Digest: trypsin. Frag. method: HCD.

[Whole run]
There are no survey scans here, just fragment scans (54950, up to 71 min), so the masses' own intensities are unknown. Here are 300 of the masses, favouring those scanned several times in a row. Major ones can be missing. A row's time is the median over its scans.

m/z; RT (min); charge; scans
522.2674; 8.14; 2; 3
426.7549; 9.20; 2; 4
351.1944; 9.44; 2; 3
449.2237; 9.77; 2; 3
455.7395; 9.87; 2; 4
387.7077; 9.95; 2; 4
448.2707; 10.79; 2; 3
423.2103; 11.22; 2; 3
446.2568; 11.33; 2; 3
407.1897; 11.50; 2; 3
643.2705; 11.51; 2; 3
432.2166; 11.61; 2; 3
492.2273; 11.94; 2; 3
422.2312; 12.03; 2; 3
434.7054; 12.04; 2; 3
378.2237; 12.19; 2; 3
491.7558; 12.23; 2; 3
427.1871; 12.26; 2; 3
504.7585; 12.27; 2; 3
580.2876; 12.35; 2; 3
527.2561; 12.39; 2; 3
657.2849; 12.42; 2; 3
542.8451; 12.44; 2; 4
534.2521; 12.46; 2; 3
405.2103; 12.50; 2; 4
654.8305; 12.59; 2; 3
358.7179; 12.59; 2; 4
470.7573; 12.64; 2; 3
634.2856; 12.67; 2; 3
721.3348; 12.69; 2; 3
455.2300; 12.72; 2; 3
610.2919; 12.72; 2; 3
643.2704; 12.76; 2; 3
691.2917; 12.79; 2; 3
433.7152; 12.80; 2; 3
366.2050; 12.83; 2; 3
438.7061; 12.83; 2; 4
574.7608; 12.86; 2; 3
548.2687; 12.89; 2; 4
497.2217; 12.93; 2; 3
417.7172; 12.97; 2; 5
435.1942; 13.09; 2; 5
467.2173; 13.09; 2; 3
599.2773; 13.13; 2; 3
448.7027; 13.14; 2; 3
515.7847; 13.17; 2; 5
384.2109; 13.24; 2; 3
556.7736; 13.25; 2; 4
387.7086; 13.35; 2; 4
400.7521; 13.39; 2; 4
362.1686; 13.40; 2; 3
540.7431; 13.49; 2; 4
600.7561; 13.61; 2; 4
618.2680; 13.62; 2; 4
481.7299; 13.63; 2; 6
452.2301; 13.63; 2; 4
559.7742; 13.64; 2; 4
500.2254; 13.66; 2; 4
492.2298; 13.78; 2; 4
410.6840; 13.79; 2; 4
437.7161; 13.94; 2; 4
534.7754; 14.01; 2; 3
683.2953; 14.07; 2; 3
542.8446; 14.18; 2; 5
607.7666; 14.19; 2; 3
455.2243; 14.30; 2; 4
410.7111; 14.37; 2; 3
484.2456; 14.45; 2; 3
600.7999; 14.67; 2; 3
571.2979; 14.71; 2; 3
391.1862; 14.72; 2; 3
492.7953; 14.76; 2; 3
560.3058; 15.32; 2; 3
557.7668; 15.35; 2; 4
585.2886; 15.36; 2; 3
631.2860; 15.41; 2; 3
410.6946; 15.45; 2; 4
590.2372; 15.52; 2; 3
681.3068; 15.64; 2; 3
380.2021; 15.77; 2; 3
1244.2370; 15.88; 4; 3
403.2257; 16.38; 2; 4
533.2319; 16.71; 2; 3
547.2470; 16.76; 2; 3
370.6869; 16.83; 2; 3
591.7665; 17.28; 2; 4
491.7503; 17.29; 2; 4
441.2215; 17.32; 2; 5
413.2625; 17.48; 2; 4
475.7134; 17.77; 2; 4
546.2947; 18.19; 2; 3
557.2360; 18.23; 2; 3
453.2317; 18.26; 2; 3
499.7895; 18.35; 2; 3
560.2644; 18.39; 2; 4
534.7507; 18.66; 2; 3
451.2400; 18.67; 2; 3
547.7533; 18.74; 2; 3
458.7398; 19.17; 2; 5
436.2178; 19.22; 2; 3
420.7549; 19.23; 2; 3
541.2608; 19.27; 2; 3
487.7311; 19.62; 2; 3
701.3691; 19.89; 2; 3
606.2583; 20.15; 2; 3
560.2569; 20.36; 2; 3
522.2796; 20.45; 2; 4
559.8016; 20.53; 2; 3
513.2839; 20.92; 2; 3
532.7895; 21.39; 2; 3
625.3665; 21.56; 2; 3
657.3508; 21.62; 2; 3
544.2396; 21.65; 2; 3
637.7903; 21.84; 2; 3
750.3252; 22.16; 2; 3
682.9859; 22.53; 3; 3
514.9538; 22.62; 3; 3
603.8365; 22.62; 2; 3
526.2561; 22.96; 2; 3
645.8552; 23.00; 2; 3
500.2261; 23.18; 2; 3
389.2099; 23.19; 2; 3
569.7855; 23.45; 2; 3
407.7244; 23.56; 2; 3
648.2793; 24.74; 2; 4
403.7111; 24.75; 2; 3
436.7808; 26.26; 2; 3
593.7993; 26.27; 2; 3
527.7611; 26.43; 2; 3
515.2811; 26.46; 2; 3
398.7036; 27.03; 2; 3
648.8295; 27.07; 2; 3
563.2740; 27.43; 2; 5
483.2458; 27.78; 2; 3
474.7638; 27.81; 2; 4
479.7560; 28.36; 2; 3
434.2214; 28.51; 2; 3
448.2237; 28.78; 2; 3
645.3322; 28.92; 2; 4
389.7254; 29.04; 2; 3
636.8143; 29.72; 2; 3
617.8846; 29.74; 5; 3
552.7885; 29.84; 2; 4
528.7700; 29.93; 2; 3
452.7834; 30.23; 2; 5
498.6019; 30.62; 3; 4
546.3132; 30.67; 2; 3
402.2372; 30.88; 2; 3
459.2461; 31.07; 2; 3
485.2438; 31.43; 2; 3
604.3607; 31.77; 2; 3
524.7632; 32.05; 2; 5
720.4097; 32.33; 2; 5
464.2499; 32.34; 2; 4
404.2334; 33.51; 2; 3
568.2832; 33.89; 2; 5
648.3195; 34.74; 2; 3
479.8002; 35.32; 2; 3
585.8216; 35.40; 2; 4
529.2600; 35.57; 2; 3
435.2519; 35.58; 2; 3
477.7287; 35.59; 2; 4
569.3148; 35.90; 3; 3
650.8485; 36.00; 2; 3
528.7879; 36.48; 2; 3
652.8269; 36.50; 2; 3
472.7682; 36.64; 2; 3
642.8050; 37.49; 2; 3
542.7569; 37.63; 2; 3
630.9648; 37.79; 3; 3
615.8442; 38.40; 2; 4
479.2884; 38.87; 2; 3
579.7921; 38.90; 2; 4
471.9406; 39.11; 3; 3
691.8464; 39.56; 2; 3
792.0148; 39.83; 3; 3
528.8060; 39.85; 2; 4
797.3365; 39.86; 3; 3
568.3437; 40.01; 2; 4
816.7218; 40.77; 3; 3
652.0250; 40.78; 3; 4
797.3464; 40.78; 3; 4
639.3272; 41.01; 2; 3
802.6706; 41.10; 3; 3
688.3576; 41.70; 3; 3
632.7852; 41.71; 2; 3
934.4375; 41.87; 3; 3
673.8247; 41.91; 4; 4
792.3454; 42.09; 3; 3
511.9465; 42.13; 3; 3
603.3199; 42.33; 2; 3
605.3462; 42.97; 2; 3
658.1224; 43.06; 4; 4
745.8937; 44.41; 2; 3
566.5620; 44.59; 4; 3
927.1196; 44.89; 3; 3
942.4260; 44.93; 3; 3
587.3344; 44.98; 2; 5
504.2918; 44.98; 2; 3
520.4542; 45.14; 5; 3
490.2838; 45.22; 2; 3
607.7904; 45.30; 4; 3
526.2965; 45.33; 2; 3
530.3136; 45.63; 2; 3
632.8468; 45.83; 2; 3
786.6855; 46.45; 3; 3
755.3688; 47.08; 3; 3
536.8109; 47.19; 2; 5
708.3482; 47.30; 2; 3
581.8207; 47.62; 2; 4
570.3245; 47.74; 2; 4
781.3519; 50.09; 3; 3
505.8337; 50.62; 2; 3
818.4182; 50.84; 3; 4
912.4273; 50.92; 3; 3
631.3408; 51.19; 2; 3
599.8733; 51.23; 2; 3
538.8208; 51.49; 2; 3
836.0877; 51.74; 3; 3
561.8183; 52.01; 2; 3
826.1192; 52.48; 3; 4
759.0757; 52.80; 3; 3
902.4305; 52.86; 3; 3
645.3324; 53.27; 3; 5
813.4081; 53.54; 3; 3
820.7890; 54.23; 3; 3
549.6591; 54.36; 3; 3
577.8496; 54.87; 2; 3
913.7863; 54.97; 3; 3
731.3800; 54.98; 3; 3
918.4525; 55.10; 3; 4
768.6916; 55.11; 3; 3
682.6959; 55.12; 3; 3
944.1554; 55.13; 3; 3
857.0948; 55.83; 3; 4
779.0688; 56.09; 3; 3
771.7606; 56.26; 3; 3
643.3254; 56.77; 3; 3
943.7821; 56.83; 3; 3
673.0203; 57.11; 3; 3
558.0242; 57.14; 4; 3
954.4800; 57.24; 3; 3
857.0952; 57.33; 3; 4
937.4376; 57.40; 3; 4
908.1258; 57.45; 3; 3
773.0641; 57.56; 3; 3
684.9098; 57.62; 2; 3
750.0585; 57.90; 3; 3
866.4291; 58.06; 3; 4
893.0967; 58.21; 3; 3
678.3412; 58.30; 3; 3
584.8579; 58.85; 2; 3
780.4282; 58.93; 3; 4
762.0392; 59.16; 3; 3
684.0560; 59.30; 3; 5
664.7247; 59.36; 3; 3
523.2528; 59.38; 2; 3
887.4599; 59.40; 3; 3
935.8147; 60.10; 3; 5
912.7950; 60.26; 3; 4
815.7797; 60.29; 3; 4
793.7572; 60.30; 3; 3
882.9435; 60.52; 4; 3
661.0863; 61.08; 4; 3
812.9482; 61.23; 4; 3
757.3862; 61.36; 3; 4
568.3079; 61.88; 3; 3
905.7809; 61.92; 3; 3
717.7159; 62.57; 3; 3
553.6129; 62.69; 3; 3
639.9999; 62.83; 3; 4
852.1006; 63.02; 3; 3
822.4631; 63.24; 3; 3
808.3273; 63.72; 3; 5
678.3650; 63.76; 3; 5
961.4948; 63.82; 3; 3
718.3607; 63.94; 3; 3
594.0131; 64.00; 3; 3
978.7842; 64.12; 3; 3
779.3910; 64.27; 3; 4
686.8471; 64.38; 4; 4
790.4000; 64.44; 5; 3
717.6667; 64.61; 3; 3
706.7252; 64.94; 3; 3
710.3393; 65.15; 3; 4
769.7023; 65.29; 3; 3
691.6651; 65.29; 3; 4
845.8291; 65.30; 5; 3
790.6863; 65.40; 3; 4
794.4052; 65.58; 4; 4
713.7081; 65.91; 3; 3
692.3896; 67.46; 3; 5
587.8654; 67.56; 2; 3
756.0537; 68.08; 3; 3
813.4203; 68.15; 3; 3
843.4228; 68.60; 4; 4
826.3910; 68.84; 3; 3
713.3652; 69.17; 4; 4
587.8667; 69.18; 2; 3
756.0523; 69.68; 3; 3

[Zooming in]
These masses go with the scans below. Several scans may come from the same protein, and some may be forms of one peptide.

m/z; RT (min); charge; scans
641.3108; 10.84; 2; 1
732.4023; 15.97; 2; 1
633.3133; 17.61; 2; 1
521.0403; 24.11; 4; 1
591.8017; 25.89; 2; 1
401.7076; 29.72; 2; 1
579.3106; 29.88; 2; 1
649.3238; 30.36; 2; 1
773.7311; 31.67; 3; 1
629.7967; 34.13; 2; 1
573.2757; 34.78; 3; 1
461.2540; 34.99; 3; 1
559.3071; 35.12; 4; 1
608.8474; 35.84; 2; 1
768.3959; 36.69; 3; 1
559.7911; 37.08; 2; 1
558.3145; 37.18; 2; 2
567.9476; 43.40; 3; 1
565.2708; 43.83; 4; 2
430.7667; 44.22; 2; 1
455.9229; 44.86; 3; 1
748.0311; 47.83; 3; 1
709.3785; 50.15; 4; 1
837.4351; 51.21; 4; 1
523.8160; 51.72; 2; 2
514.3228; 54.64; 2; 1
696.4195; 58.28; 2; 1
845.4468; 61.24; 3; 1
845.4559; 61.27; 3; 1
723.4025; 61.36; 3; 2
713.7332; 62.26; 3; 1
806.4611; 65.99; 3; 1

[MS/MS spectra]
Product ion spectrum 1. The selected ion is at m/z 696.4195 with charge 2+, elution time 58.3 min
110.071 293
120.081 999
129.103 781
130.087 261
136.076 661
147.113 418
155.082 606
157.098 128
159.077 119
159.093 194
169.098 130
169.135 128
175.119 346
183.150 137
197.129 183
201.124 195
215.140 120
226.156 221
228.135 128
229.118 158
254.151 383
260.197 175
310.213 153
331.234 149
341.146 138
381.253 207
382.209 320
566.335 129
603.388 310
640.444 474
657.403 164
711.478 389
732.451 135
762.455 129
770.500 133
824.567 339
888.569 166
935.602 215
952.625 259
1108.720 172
Top hit: DAPGVQLAPVLAIK
How sure: 99%
Fragment assignments: y1-H2O at 129.103 | y6 at 640.444 | y1 at 147.113 | y7 at 711.478 | internal PGV at 254.151 | y8 at 824.567 | internal PGVQ at 382.209 | y12 2+ at 603.388 | y1-NH3 at 130.087 | y9 at 952.625 | y9-NH3 at 935.602 | internal LAPV at 381.253 | y2 at 260.197 | y11 at 1108.720 | internal PVL at 310.213 | y3 at 331.234 | b4 at 341.146 | internal PGVQLA at 566.335 | a2 at 159.077

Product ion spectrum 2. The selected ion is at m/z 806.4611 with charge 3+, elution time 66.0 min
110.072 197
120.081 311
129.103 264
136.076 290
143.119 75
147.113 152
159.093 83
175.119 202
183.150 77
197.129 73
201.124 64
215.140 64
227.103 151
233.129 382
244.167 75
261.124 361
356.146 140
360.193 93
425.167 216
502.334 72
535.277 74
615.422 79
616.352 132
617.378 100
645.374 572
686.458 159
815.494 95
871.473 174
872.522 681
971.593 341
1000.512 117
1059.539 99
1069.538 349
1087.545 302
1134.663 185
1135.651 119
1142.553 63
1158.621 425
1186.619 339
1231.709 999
Top hit: VREFIPEKSVPYVGEALTILR at M+1
How sure: 99%
Fragment assignments: y11 at 1231.709 | y8 at 872.522 | b5 at 645.374 | internal PY-CO at 233.129 | internal PY at 261.124 | y9 at 971.593 | imm(F) at 120.081 | imm(Y) at 136.076 | y1 at 175.119 | y10 at 1134.663 | b7 at 871.473 | y6 at 686.458 | internal PE at 227.103 | a5 at 617.378 | y7 at 815.494 | internal VPY at 360.193 | y5 at 615.422 | internal VP at 197.129 | y4 at 502.334 | internal LT at 215.140

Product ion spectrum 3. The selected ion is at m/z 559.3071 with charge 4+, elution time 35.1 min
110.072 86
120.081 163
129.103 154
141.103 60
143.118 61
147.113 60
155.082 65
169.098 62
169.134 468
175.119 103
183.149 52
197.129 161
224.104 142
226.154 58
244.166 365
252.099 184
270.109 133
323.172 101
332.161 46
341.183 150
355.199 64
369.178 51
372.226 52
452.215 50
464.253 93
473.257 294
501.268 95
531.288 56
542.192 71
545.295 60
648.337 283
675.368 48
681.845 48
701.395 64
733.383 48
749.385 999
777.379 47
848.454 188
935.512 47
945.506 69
Top hit: IPPAYVKTFQGPPHGIQVER
How sure: 90%
Fragment assignments: imm(F) at 120.081 | y1 at 175.119 | imm(H) at 110.072 | y6 at 701.395 | y10 2+ at 545.295 | y4 at 531.288 | a2 at 183.149 | y13 2+ at 733.383 | y18 3+ at 675.368 | y8 at 935.512

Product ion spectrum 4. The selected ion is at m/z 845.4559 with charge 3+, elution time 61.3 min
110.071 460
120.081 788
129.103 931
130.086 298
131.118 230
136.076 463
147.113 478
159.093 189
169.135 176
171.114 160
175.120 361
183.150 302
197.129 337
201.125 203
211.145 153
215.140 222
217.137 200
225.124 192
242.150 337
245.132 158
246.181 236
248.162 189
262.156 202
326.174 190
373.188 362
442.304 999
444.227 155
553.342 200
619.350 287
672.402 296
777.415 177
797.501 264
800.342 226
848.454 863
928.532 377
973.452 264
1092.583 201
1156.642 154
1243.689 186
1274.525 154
Top hit: KYDLVSAAPFQASDIMNLQPVVK
How sure: 90%
Fragment assignments: y4 at 442.304 | y1-H2O at 129.103 | b8 at 848.454 | imm(F) at 120.081 | y1 at 147.113 | imm(Y) at 136.076 | y8 at 928.532 | internal PFQ at 373.188 | internal PV at 197.129 | internal LQ at 242.150 | y1-NH3 at 130.086 | b5 at 619.350 | y7 at 797.501 | y2 at 246.181 | b10 at 1092.583 | internal PF-CO at 217.137 | y5-NH3 at 553.342 | y11 at 1243.689 | b7 at 777.415 | internal PV-CO at 169.135 | internal PF at 245.132 | internal APFQ at 444.227 | y10 at 1156.642

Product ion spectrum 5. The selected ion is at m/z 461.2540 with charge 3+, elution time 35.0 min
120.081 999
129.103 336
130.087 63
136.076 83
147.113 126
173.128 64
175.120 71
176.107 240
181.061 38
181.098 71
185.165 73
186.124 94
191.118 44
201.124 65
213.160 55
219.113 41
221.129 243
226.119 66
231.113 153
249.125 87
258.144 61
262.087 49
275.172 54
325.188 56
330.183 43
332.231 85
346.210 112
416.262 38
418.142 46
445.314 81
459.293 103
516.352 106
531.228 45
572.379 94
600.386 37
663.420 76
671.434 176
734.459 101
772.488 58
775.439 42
Top hit: NM(+15.99)SSLVAFAIGKK
How sure: 99%
Fragment assignments: imm(F) at 120.081 | y1-H2O at 129.103 | y1 at 147.113 | y5 at 516.352 | y7 at 734.459 | y3 at 332.231 | y4 at 445.314 | y6 at 663.420 | y1-NH3 at 130.087 | b2 at 262.087 | b4-H2O at 418.142 | b5-H2O at 531.228

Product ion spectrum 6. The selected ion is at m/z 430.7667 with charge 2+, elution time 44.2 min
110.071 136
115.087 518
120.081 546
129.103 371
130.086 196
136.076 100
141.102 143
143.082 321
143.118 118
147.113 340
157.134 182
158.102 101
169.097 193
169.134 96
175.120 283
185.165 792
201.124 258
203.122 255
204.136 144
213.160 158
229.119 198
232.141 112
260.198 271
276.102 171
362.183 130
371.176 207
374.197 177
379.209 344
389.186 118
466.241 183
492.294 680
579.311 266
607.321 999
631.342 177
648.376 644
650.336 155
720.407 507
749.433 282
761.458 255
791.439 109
Top hit: VLGMSLLK
How sure: 95%
Fragment assignments: a2 at 185.165 | y6 at 648.376 | y1-H2O at 129.103 | y1 at 147.113 | y2 at 260.198 | y7 at 761.458 | y1-NH3 at 130.086 | internal GMS at 276.102 | b2 at 213.160 | internal LGMS at 389.186

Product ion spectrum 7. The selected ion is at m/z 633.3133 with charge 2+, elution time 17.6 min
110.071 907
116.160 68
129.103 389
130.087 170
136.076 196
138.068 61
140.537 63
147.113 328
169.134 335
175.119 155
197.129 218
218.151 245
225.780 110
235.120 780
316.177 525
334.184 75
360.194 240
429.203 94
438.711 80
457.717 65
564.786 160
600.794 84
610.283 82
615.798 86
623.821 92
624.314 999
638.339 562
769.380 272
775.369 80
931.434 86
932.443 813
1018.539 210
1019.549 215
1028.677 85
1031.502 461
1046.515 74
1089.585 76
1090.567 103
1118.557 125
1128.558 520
Top hit: HPVYMPHTAGR
How sure: 99%
Fragment assignments: parent-H2O 2+ at 624.314 | imm(H) at 110.071 | y8 at 932.443 | b2 at 235.120 | y6 at 638.339 | b3-H2O at 316.177 | y10 at 1128.558 | y9 at 1031.502 | internal PV-CO at 169.134 | y7 at 769.380 | internal PVY at 360.194 | internal PV at 197.129 | imm(Y) at 136.076 | y10 2+ at 564.786 | y1 at 175.119 | b5-H2O at 610.283 | y8-H2O 2+ at 457.717

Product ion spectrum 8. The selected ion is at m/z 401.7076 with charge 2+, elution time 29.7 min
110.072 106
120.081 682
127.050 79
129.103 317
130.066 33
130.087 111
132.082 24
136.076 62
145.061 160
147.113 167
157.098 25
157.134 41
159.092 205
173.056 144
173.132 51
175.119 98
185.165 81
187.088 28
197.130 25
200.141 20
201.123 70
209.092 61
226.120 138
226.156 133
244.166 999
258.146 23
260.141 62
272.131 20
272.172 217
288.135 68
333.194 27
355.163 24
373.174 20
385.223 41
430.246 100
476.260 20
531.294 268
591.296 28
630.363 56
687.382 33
Top hit: DGVTASPR
How sure: 95%
Fragment assignments: y5 at 531.294 | y2 at 272.172 | a2 at 145.061 | b2 at 173.056 | y4 at 430.246 | y1 at 175.119 | y6 at 630.363 | y7 at 687.382 | b4-H2O at 355.163 | internal GVT at 258.146 | b4 at 373.174

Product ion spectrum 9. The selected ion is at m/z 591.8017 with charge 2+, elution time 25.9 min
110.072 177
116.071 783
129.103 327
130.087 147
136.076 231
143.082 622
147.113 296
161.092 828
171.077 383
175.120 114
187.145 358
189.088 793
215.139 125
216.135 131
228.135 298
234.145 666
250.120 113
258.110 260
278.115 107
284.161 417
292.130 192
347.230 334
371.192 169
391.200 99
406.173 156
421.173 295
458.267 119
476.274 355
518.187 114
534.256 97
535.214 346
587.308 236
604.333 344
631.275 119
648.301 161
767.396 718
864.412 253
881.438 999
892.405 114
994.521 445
Top hit: STLNYQEISK
How sure: 99%
Fragment assignments: y7 at 881.438 | a2 at 161.092 | b2 at 189.088 | y6 at 767.396 | y2 at 234.145 | y8 at 994.521 | b3-H2O at 284.161 | b2-H2O at 171.077 | internal TL-CO at 187.145 | y4 at 476.274 | internal NYQE at 535.214 | y5 at 604.333 | y3 at 347.230 | y1-H2O at 129.103 | internal LN at 228.135 | y1 at 147.113 | internal YQE at 421.173 | internal QE at 258.110 | y7-NH3 at 864.412 | y5-NH3 at 587.308 | imm(Y) at 136.076 | internal YQ at 292.130 | internal QEI at 371.192 | internal NYQ at 406.173 | y1-NH3 at 130.087 | y2-H2O at 216.135 | internal TL at 215.139 | y4-H2O at 458.267 | internal NY-CO at 250.120 | internal NY at 278.115 | internal LNY at 391.200 | internal YQEI at 534.256

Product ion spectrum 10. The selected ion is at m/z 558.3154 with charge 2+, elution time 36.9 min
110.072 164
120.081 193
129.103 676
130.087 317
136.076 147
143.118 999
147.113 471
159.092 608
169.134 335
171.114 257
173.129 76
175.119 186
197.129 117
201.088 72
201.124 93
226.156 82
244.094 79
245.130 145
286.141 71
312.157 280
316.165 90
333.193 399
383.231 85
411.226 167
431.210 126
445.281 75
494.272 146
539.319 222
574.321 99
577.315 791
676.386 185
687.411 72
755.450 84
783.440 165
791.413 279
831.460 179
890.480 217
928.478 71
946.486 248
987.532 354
Top hit: KPVDVPFWK
How sure: 99%
Fragment assignments: y4 at 577.315 | y1-H2O at 129.103 | imm(W) at 159.092 | y1 at 147.113 | y2 at 333.193 | y8 at 987.532 | internal PV-CO at 169.134 | y1-NH3 at 130.087 | internal PVD at 312.157 | y6 at 791.413 | b5 at 539.319 | y7 at 890.480 | imm(F) at 120.081 | y5 at 676.386 | internal PVDV at 411.226 | b7 at 783.440 | y8 2+ at 494.272 | internal PF at 245.130 | internal PFW at 431.210 | internal PV at 197.129 | y2-NH3 at 316.165 | a7 at 755.450 | b2 at 226.156
Another precursor seems to contribute: GLDGSLENAIK (2+), giving b2 at 171.114 | b3 at 286.141 | y4 at 445.281 | y5 at 574.321 | y6 at 687.411 | y8 at 831.460 | y9 at 946.486

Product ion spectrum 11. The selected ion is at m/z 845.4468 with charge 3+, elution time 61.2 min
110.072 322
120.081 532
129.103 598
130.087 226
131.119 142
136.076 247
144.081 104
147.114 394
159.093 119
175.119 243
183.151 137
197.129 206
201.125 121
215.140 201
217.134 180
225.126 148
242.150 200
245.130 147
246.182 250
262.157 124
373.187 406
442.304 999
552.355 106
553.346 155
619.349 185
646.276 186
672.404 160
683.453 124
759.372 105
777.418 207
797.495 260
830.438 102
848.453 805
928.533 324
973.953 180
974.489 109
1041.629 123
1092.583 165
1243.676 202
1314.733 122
The same precursor as scan 4 and at about the same time. The peaks in common include scan 4's b8, b10, y1, y2, y4, y7, y8 and y11.
Top hit: KYDLVSAAPFQASDIMNLQPVVK
How sure: 99%
Fragment assignments: y4 at 442.304 | b8 at 848.453 | y1-H2O at 129.103 | imm(F) at 120.081 | internal PFQ at 373.187 | y1 at 147.114 | y8 at 928.533 | y7 at 797.495 | y2 at 246.182 | imm(Y) at 136.076 | y1-NH3 at 130.087 | b7 at 777.418 | internal PV at 197.129 | y11 at 1243.676 | internal LQ at 242.150 | b5 at 619.349 | internal PF-CO at 217.134 | b10 at 1092.583 | y5-NH3 at 553.346 | internal PF at 245.130 | y6 at 683.453 | y9 at 1041.629 | y12 at 1314.733 | b18-NH3 2+ at 974.489 | b8-H2O at 830.438

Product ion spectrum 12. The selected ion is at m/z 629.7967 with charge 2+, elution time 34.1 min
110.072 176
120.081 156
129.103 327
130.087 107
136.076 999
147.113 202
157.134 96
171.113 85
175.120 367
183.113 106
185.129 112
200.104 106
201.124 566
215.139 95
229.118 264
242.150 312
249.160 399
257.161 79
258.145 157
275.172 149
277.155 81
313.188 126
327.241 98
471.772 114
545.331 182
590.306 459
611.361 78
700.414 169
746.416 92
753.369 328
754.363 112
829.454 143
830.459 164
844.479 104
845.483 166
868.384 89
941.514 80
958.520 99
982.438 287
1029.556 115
Top hit: YLNDYPGNFR
How sure: 99%
Fragment assignments: imm(Y) at 136.076 | y5 at 590.306 | a2 at 249.160 | y1 at 175.120 | y6 at 753.369 | y8 at 982.438 | imm(F) at 120.081 | b2 at 277.155

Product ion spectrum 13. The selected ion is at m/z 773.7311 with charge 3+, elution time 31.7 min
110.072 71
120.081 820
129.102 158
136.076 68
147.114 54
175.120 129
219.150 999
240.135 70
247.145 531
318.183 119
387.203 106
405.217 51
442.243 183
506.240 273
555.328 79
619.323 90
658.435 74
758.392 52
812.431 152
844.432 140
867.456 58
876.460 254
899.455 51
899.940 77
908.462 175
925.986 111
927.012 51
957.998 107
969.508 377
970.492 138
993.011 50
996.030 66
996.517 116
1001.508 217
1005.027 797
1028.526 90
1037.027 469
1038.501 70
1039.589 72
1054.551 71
Top hit: FVASVQSERPDLENKIPSM(+15.99)R
How sure: 90%
Fragment assignments: a2 at 219.150 | imm(F) at 120.081 | y18-CH4SO 2+ at 1005.027 | b2 at 247.145 | y18 2+ at 1037.027 | y17-CH4SO 2+ at 969.508 | y4 at 506.240 | y15-CH4SO 2+ at 876.460 | y17 2+ at 1001.508 | y4-CH4SO at 442.243 | y15 2+ at 908.462 | y14-CH4SO 2+ at 812.431 | y14 2+ at 844.432 | y1 at 175.120 | b3 at 318.183 | y16 2+ at 957.998 | b4-H2O at 387.203 | y5 at 619.323 | y18-NH3 2+ at 1028.526 | y5-CH4SO at 555.328 | y15-NH3 2+ at 899.940 | y9-CH4SO at 1039.589 | y15-H2O 2+ at 899.455 | b4 at 405.217 | y17-NH3 2+ at 993.011

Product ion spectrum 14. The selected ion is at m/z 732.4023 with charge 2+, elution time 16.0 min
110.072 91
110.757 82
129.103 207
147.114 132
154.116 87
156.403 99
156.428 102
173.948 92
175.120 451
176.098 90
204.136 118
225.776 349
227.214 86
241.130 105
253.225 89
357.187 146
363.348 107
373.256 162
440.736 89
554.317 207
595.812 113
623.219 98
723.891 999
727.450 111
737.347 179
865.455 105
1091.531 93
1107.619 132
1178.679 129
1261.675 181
Top hit: REAPPGEKPEVVR
How sure: 99%
Fragment assignments: parent-NH3 2+ at 723.891 | y1 at 175.120 | y10 2+ at 554.317 | y3 at 373.256 | b3 at 357.187 | y10 at 1107.619 | b11 2+ at 595.812 | y6 at 727.450 | b8 at 865.455

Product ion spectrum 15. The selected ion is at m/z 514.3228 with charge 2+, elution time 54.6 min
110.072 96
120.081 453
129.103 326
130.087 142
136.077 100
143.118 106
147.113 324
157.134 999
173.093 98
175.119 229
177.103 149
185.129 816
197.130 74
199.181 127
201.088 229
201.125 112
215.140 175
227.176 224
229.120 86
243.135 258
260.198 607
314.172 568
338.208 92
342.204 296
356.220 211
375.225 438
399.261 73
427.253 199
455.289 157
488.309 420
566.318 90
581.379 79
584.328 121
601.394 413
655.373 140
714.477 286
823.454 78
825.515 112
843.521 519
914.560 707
Top hit: IAELLLDLK
How sure: 99%
Fragment assignments: a2 at 157.134 | b2 at 185.129 | y8 at 914.560 | y2 at 260.198 | b3 at 314.172 | y7 at 843.521 | y3 at 375.225 | y4 at 488.309 | y5 at 601.394 | y1-H2O at 129.103 | y1 at 147.113 | internal LLD at 342.204 | y6 at 714.477 | internal EL at 243.135 | internal AE at 201.088 | internal LL at 227.176 | internal ELL at 356.220 | b4 at 427.253 | internal EL-CO at 215.140 | internal LLLD at 455.289 | y1-NH3 at 130.087 | internal LL-CO at 199.181 | y7-H2O at 825.515 | internal LD-CO at 201.125 | internal AE-CO at 173.093 | internal ELL-H2O at 338.208 | internal LD at 229.120 | a4 at 399.261

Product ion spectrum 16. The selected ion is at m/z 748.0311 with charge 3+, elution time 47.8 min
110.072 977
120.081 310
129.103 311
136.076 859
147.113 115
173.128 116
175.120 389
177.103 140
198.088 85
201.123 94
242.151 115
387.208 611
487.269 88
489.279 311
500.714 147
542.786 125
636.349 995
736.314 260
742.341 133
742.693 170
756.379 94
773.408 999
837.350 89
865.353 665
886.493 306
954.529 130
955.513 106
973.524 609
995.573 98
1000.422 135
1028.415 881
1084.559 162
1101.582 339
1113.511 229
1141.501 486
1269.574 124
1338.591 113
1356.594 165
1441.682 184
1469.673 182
Top hit: GFMREDEYLQSLHFNSLR
How sure: 99%
Fragment assignments: y6 at 773.408 | y5 at 636.349 | imm(H) at 110.072 | b8 at 1028.415 | imm(Y) at 136.076 | b7 at 865.353 | y6 2+ at 387.208 | y8 at 973.524 | b9 at 1141.501 | y1 at 175.120 | y9 at 1101.582 | y4 at 489.279 | imm(F) at 120.081 | y7 at 886.493 | b6 at 736.314 | a9 at 1113.511 | a12 at 1441.682 | b12 at 1469.673 | b11 at 1356.594 | y9-NH3 at 1084.559 | a2 at 177.103 | a8 at 1000.422 | y9-NH3 2+ at 542.786 | internal SL-CO at 173.128 | internal LQ at 242.151 | b11-H2O at 1338.591 | y8-H2O at 955.513 | y6-NH3 at 756.379 | internal SL at 201.123 | y8 2+ at 487.269

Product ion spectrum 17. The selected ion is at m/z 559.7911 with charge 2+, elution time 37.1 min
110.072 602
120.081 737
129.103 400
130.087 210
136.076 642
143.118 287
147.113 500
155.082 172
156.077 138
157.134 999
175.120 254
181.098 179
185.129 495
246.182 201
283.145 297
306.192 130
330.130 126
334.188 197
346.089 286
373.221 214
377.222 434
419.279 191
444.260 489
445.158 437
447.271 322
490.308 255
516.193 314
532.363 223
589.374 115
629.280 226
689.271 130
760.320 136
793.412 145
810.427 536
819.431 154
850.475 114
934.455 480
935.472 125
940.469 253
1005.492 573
Top hit: IADDDVIMVK
How sure: 99%
Fragment assignments: a2 at 157.134 | y9 at 1005.492 | y1 at 147.113 | b2 at 185.129 | y8 at 934.455 | internal DDDV at 445.158 | y3 at 377.222 | y1-H2O at 129.103 | internal DDD at 346.089 | y4 at 490.308 | b6 at 629.280 | y1-NH3 at 130.087 | y2 at 246.182 | y7 at 819.431 | internal DDV at 330.130 | y5 at 589.374

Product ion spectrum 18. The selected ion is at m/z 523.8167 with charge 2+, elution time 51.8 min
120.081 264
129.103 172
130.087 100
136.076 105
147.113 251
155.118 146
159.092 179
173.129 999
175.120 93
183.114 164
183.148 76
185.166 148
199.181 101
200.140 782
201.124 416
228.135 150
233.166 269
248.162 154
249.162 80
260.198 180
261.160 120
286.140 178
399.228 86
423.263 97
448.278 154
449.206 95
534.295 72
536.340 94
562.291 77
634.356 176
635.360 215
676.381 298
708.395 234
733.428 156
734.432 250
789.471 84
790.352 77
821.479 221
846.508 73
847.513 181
Top hit: SIIVWSLTK
How sure: 45%
Lower-ranked matches: SIIVWSITK 25%; SLIVWSLTK 25%
The I/L forms fit the peaks equally well.
Fragment assignments (best match): a2 at 173.129 | b2 at 201.124 | y1 at 147.113 | imm(W) at 159.092 | y5 at 634.356 | y1-H2O at 129.103 | b2-H2O at 183.114 | y6 at 733.428 | y4 at 448.278 | y2 at 248.162 | y1-NH3 at 130.087 | y7 at 846.508

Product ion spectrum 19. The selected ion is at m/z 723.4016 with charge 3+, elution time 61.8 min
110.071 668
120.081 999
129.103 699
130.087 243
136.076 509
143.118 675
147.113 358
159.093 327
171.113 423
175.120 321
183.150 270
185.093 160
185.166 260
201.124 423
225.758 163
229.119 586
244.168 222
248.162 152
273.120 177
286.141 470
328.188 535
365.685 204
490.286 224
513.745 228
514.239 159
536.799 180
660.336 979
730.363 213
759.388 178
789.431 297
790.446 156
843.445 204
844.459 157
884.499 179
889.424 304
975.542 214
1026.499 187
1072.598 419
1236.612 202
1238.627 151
Top hit: LDVIVSNAAVNPSVDAILETK
How sure: 90%
Fragment assignments: y1-H2O at 129.103 | b2 at 229.119 | b3 at 328.188 | internal VDA at 286.141 | a2 at 201.124 | y10 at 1072.598 | y1 at 147.113 | y7 at 789.431 | y1-NH3 at 130.087 | y4 at 490.286 | y9 at 975.542 | y10 2+ at 536.799 | internal SNA at 273.120 | y2 at 248.162

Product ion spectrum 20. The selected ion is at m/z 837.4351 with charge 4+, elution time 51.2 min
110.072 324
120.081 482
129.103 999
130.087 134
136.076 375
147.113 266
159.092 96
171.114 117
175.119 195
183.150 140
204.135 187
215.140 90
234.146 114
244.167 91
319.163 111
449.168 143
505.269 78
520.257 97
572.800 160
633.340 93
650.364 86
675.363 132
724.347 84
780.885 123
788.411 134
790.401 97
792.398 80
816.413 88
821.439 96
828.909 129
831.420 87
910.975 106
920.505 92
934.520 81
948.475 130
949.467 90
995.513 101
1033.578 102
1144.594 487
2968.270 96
Top hit: QASHLLKYDSTLGIFDADVKPVGTDGISVDGK
How sure: 90%
Fragment assignments: y1-H2O at 129.103 | y12 at 1144.594 | imm(F) at 120.081 | imm(Y) at 136.076 | imm(H) at 110.072 | y1 at 147.113 | y2 at 204.135 | y12 2+ at 572.800 | internal FDAD at 449.168 | y1-NH3 at 130.087 | y7 at 675.363 | y10 at 948.475 | internal LG at 171.114 | y3 at 319.163 | y20 2+ at 995.513 | y8 at 790.401 | b5-NH3 at 520.257 | b6-NH3 at 633.340 | internal TL at 215.140 | b6 at 650.364 | y5 at 505.269

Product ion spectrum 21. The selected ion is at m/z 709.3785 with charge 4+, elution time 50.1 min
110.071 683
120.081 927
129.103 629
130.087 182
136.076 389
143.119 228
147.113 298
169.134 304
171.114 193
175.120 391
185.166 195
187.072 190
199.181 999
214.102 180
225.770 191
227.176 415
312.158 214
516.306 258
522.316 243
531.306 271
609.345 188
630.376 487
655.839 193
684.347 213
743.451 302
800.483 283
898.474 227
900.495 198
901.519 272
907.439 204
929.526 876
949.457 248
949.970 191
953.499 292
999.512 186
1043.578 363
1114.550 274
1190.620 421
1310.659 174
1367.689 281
Top hit: RIFNVLGEPVDNLGPVDTSTTSPIHR
How sure: 99%
Fragment assignments: imm(F) at 120.081 | b8 at 929.526 | imm(H) at 110.071 | b5 at 630.376 | y1 at 175.120 | b6 at 743.451 | y18 2+ at 953.499 | b7 at 800.483 | y13 at 1367.689 | y10 at 1114.550 | b4 at 531.306 | y4 at 522.316 | internal LG-CO at 143.119 | y8 at 898.474 | internal PVD at 312.158 | y13 2+ at 684.347 | internal LG at 171.114 | y12 2+ at 655.839 | internal GE at 187.072 | y5 at 609.345 | y9 at 999.512 | y12 at 1310.659

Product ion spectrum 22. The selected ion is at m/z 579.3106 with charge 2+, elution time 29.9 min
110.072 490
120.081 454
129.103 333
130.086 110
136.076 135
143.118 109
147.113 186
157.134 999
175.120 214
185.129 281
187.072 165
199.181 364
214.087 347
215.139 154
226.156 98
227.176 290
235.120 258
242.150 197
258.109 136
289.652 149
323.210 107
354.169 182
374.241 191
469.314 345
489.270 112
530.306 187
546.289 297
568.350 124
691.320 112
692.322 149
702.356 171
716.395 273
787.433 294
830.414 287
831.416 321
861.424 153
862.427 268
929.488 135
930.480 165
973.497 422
Top hit: AIGEAGLGNDIK
How sure: 98%
Fragment assignments: a2 at 157.134 | y10 at 973.497 | y1-H2O at 129.103 | y5 at 546.289 | y8 at 787.433 | b2 at 185.129 | y7 at 716.395 | b3 at 242.150 | y1 at 147.113 | internal GEA at 258.109 | y4 at 489.270 | y1-NH3 at 130.086

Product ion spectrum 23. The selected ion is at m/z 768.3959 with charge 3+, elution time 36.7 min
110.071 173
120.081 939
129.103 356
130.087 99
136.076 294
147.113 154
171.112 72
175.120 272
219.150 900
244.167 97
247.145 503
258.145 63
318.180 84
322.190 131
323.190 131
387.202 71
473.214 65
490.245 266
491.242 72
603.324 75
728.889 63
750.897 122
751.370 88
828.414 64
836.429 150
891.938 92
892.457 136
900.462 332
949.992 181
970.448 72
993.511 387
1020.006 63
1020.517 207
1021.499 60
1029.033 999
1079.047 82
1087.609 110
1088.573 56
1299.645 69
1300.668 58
Relative to scan 13, this peptide measures about 16.01 Da lighter. Shared peaks include that scan's b2, b3 and y1. Moved by the same mass, divided by the ion's charge: scan 13's y4 to 490.245, y5 to 603.324, y14 2+ to 836.429, y15 2+ to 900.462, y16 2+ to 949.992.
Top hit: FVASVQSERPDLENKIPSMR
How sure: 90%
Fragment assignments: y18 2+ at 1029.033 | imm(F) at 120.081 | a2 at 219.150 | b2 at 247.145 | y17 2+ at 993.511 | y15 2+ at 900.462 | y1 at 175.120 | y4 at 490.245 | y18-NH3 2+ at 1020.517 | y16 2+ at 949.992 | y14 2+ at 836.429 | y9 at 1087.609 | y15-NH3 2+ at 891.938 | b3 at 318.180 | y5 at 603.324 | internal VA at 171.112 | b4-H2O at 387.202 | y4-NH3 at 473.214 | internal VAS at 258.145

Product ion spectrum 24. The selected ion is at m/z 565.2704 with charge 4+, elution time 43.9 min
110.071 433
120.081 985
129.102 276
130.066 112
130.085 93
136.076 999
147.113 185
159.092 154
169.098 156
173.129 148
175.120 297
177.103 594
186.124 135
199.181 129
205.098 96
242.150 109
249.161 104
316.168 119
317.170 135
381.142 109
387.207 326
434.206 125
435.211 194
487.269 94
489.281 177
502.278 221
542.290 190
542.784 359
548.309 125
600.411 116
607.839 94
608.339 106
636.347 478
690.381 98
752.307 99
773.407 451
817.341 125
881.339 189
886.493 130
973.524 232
Against scan 16, the neutral mass is about 15.98 Da heavier. The peaks in common include scan 16's y1, y4, y5, y6, y6 2+, y7, y8 and y8 2+. Moved by the same mass: scan 16's b6 to 752.307.
Top hit: GFM(+15.99)REDEYLQSLHFNSLR
How sure: 99%
Fragment assignments: imm(Y) at 136.076 | imm(F) at 120.081 | a2 at 177.103 | y5 at 636.347 | y6 at 773.407 | imm(H) at 110.071 | y9-NH3 2+ at 542.784 | y6 2+ at 387.207 | y1 at 175.120 | y8 at 973.524 | y9-H2O 2+ at 542.290 | y4 at 489.281 | y7 at 886.493 | internal LQ at 242.150 | y10 2+ 13C at 608.339 | b6 at 752.307 | b2 at 205.098 | y10 2+ at 607.839 | y8 2+ at 487.269

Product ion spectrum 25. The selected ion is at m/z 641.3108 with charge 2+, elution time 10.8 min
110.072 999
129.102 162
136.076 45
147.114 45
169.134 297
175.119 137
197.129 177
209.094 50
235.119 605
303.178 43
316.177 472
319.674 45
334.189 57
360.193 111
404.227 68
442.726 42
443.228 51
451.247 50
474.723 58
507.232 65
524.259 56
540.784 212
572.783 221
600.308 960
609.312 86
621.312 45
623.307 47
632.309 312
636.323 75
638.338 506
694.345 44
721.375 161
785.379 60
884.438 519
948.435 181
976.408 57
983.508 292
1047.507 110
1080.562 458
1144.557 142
Relative to scan 7, this peptide measures about 15.99 Da heavier. Recurring here: scan 7's b2, y1 and y6. Shifted by that mass, divided by the ion's charge: scan 7's y7 to 785.379, y8 to 948.435, y9 to 1047.507, y10 to 1144.557, y10 2+ to 572.783.
Top hit: HPVYM(+15.99)PHTAGR
How sure: 99%
Fragment assignments: imm(H) at 110.072 | b2 at 235.119 | y8-CH4SO at 884.438 | y6 at 638.338 | b3-H2O at 316.177 | y10-CH4SO at 1080.562 | parent-H2O 2+ at 632.309 | internal PV-CO at 169.134 | y9-CH4SO at 983.508 | y10 2+ at 572.783 | y10-CH4SO 2+ at 540.784 | y8 at 948.435 | internal PV at 197.129 | y7-CH4SO at 721.375 | y10 at 1144.557 | y1 at 175.119 | internal PVY at 360.193 | y9 at 1047.507 | parent-CH4SO 2+ at 609.312 | y4 at 404.227 | internal PVYM(+15.99) at 507.232 | y7 at 785.379 | y8 2+ at 474.723 | b3 at 334.189 | y9 2+ at 524.259 | y6 2+ at 319.674 | imm(Y) at 136.076 | y6-NH3 at 621.312 | y3 at 303.178 | y8-CH4SO 2+ at 442.726

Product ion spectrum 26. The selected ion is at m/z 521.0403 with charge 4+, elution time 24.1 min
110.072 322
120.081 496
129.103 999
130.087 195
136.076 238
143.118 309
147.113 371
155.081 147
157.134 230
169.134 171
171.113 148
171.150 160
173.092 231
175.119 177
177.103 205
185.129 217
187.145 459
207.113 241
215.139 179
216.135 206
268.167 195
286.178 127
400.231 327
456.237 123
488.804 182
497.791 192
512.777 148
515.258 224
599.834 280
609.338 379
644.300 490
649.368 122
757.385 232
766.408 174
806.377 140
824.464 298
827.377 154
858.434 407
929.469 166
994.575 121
Top hit: EATSKPVAVGFGISKPEHVK
How sure: 90%
Fragment assignments: y1-H2O at 129.103 | imm(F) at 120.081 | y5 at 609.338 | y1 at 147.113 | imm(H) at 110.072 | y7 at 824.464 | y11 2+ at 599.834 | a2 at 173.092 | y1-NH3 at 130.087 | internal PVA at 268.167 | y9 2+ at 497.791 | b8-H2O at 766.408 | y12 2+ at 649.368 | y9 at 994.575

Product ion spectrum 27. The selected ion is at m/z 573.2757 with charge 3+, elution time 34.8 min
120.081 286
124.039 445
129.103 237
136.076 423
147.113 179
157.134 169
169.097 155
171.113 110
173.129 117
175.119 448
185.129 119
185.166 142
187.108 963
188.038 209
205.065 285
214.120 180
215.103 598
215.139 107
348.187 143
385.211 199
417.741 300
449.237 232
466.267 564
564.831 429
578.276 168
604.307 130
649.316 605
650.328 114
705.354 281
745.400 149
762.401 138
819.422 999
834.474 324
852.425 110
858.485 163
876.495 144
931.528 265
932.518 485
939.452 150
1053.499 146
Top hit: GM(+15.99)LALYNSFTGDEKR
How sure: 99%
Fragment assignments: y1 at 175.119 | imm(Y) at 136.076 | imm(F) at 120.081 | b2 at 205.065 | y6 at 705.354 | y8 at 939.452 | y9 at 1053.499 | y5 at 604.307 | y7 at 852.425
Another precursor seems to contribute: DVIGIAETGSGK (2+), giving y1 at 147.113 | b2 at 215.103 | y4 at 348.187 | b4 at 385.211 | y5 at 449.237 | y6 at 578.276 | y7 at 649.316 | y8 at 762.401 | y9 at 819.422

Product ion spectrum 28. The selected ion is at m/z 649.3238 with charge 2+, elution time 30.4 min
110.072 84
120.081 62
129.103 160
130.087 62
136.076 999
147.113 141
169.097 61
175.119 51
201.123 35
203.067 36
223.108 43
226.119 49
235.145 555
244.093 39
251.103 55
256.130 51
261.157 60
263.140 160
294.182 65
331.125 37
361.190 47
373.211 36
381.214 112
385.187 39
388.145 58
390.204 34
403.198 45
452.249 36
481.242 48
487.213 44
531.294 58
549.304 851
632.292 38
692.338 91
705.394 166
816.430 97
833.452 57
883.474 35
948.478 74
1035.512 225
Top hit: VYSDQGVPASFK
How sure: 99%
Fragment assignments: imm(Y) at 136.076 | y5 at 549.304 | a2 at 235.145 | y10 at 1035.512 | y7 at 705.394 | b2 at 263.140 | y1-H2O at 129.103 | y1 at 147.113 | y3 at 381.214 | y8-NH3 at 816.430 | y9 at 948.478 | y2 at 294.182 | imm(F) at 120.081 | y1-NH3 at 130.087 | internal PA at 169.097 | internal SDQG at 388.145 | y5-H2O at 531.294 | y8 at 833.452 | internal YS at 251.103 | internal PAS at 256.130 | internal PASF at 403.198 | internal YS-CO at 223.108 | internal DQ at 244.093 | internal SDQ at 331.125 | internal SD at 203.067 | y4 at 452.249

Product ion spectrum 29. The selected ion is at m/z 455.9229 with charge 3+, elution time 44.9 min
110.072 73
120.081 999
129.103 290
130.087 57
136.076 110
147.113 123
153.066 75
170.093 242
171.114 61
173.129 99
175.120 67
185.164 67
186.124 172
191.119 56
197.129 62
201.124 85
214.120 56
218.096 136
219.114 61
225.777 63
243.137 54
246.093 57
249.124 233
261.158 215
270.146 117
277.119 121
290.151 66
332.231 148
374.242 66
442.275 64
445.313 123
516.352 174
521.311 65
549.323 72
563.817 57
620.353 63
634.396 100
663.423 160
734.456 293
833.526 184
Against scan 5, the neutral mass is about 15.99 Da lighter. The peaks in common include that scan's y1, y3, y4, y5, y6 and y7. Shifted by that mass: scan 5's b2 to 246.093.
Top hit: NMSSLVAFAIGKK
How sure: 99%
Fragment assignments: imm(F) at 120.081 | y7 at 734.456 | y1-H2O at 129.103 | y8 at 833.526 | y5 at 516.352 | internal GK at 186.124 | y6 at 663.423 | y3 at 332.231 | a2 at 218.096 | y4 at 445.313 | y1 at 147.113 | internal SL-CO at 173.129 | internal SL at 201.124 | internal AFA at 290.151 | internal VA at 171.114 | internal AF at 219.114 | y1-NH3 at 130.087 | b2 at 246.093 | internal AF-CO at 191.119

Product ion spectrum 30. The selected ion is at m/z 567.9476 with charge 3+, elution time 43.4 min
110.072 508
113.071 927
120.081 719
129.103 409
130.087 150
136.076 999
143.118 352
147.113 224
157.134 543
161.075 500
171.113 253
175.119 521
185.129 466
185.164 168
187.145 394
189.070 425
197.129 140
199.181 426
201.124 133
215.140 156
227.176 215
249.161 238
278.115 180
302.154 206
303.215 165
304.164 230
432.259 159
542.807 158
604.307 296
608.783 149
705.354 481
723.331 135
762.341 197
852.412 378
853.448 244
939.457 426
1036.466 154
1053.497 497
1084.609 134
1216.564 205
Relative to scan 27, the neutral mass is about 15.98 Da lighter. The peaks in common include that scan's y1, y5, y6, y8 and y9.
Top hit: GMLALYNSFTGDEKR
How sure: 99%
Fragment assignments: imm(Y) at 136.076 | imm(F) at 120.081 | internal LA-CO at 157.134 | y1 at 175.119 | a2 at 161.075 | y9 at 1053.497 | y6 at 705.354 | internal LA at 185.129 | y8 at 939.457 | b2 at 189.070 | y5 at 604.307 | b3 at 302.154 | y10 at 1216.564 | internal YN at 278.115 | y2 at 303.215 | y3 at 432.259 | y9-NH3 at 1036.466 | y10 2+ at 608.783

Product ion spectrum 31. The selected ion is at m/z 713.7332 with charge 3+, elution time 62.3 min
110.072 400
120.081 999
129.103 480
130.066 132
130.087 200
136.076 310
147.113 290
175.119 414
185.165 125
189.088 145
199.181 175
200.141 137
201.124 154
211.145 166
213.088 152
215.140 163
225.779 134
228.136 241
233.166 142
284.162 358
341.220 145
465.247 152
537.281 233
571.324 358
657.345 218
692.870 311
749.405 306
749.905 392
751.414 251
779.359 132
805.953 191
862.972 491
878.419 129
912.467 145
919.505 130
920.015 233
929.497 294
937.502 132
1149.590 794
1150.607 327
Top hit: STLLNLLAGDLVPSEGEVRR
How sure: 99%
Fragment assignments: y16 2+ at 862.972 | y1 at 175.119 | y14 2+ 13C at 749.905 | b3-H2O at 284.162 | y10 2+ at 571.324 | y13 2+ at 692.870 | y14 2+ at 749.405 | y8 at 929.497 | y12 2+ at 657.345 | y15 2+ at 805.953 | y8 2+ at 465.247 | internal LLN at 341.220 | y8-NH3 at 912.467 | b2 at 189.088 | y17 2+ at 919.505

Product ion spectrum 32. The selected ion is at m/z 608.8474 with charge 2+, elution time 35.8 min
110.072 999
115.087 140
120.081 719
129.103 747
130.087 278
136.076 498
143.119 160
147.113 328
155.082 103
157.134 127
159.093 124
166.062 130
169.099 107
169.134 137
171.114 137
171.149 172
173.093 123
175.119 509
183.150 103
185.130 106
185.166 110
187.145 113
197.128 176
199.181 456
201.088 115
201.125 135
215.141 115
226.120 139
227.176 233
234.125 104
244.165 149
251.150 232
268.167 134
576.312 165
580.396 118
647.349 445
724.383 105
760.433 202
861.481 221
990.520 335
Top hit: LLETIATSGGVR
How sure: 95%
Fragment assignments: y1 at 175.119 | a2 at 199.181 | y7 at 647.349 | y10 at 990.520 | b2 at 227.176 | y9 at 861.481 | y8 at 760.433 | y6 at 576.312

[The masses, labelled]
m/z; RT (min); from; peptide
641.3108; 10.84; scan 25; HPVYM(+15.99)PHTAGR
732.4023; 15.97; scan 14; REAPPGEKPEVVR
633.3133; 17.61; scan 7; HPVYMPHTAGR
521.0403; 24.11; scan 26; EATSKPVAVGFGISKPEHVK
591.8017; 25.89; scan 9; STLNYQEISK
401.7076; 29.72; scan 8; DGVTASPR
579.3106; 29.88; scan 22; AIGEAGLGNDIK
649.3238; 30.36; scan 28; VYSDQGVPASFK
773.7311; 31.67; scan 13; FVASVQSERPDLENKIPSM(+15.99)R
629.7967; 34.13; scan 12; YLNDYPGNFR
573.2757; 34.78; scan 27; GM(+15.99)LALYNSFTGDEKR
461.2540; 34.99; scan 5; NM(+15.99)SSLVAFAIGKK
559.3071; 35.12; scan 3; IPPAYVKTFQGPPHGIQVER
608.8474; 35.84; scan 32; LLETIATSGGVR
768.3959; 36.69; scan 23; FVASVQSERPDLENKIPSMR
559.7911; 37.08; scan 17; IADDDVIMVK
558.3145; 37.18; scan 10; KPVDVPFWK
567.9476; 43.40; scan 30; GMLALYNSFTGDEKR
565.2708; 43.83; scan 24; GFM(+15.99)REDEYLQSLHFNSLR
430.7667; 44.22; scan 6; VLGMSLLK
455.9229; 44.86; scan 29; NMSSLVAFAIGKK
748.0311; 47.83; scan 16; GFMREDEYLQSLHFNSLR
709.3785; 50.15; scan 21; RIFNVLGEPVDNLGPVDTSTTSPIHR
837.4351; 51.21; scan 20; QASHLLKYDSTLGIFDADVKPVGTDGISVDGK
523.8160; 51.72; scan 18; SIIVWSLTK (I or L uncertain)
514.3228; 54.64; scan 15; IAELLLDLK
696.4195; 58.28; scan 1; DAPGVQLAPVLAIK
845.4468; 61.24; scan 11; KYDLVSAAPFQASDIMNLQPVVK
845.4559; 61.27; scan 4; KYDLVSAAPFQASDIMNLQPVVK
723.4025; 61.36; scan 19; LDVIVSNAAVNPSVDAILETK
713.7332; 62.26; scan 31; STLLNLLAGDLVPSEGEVRR
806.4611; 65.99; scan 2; VREFIPEKSVPYVGEALTILR at M+1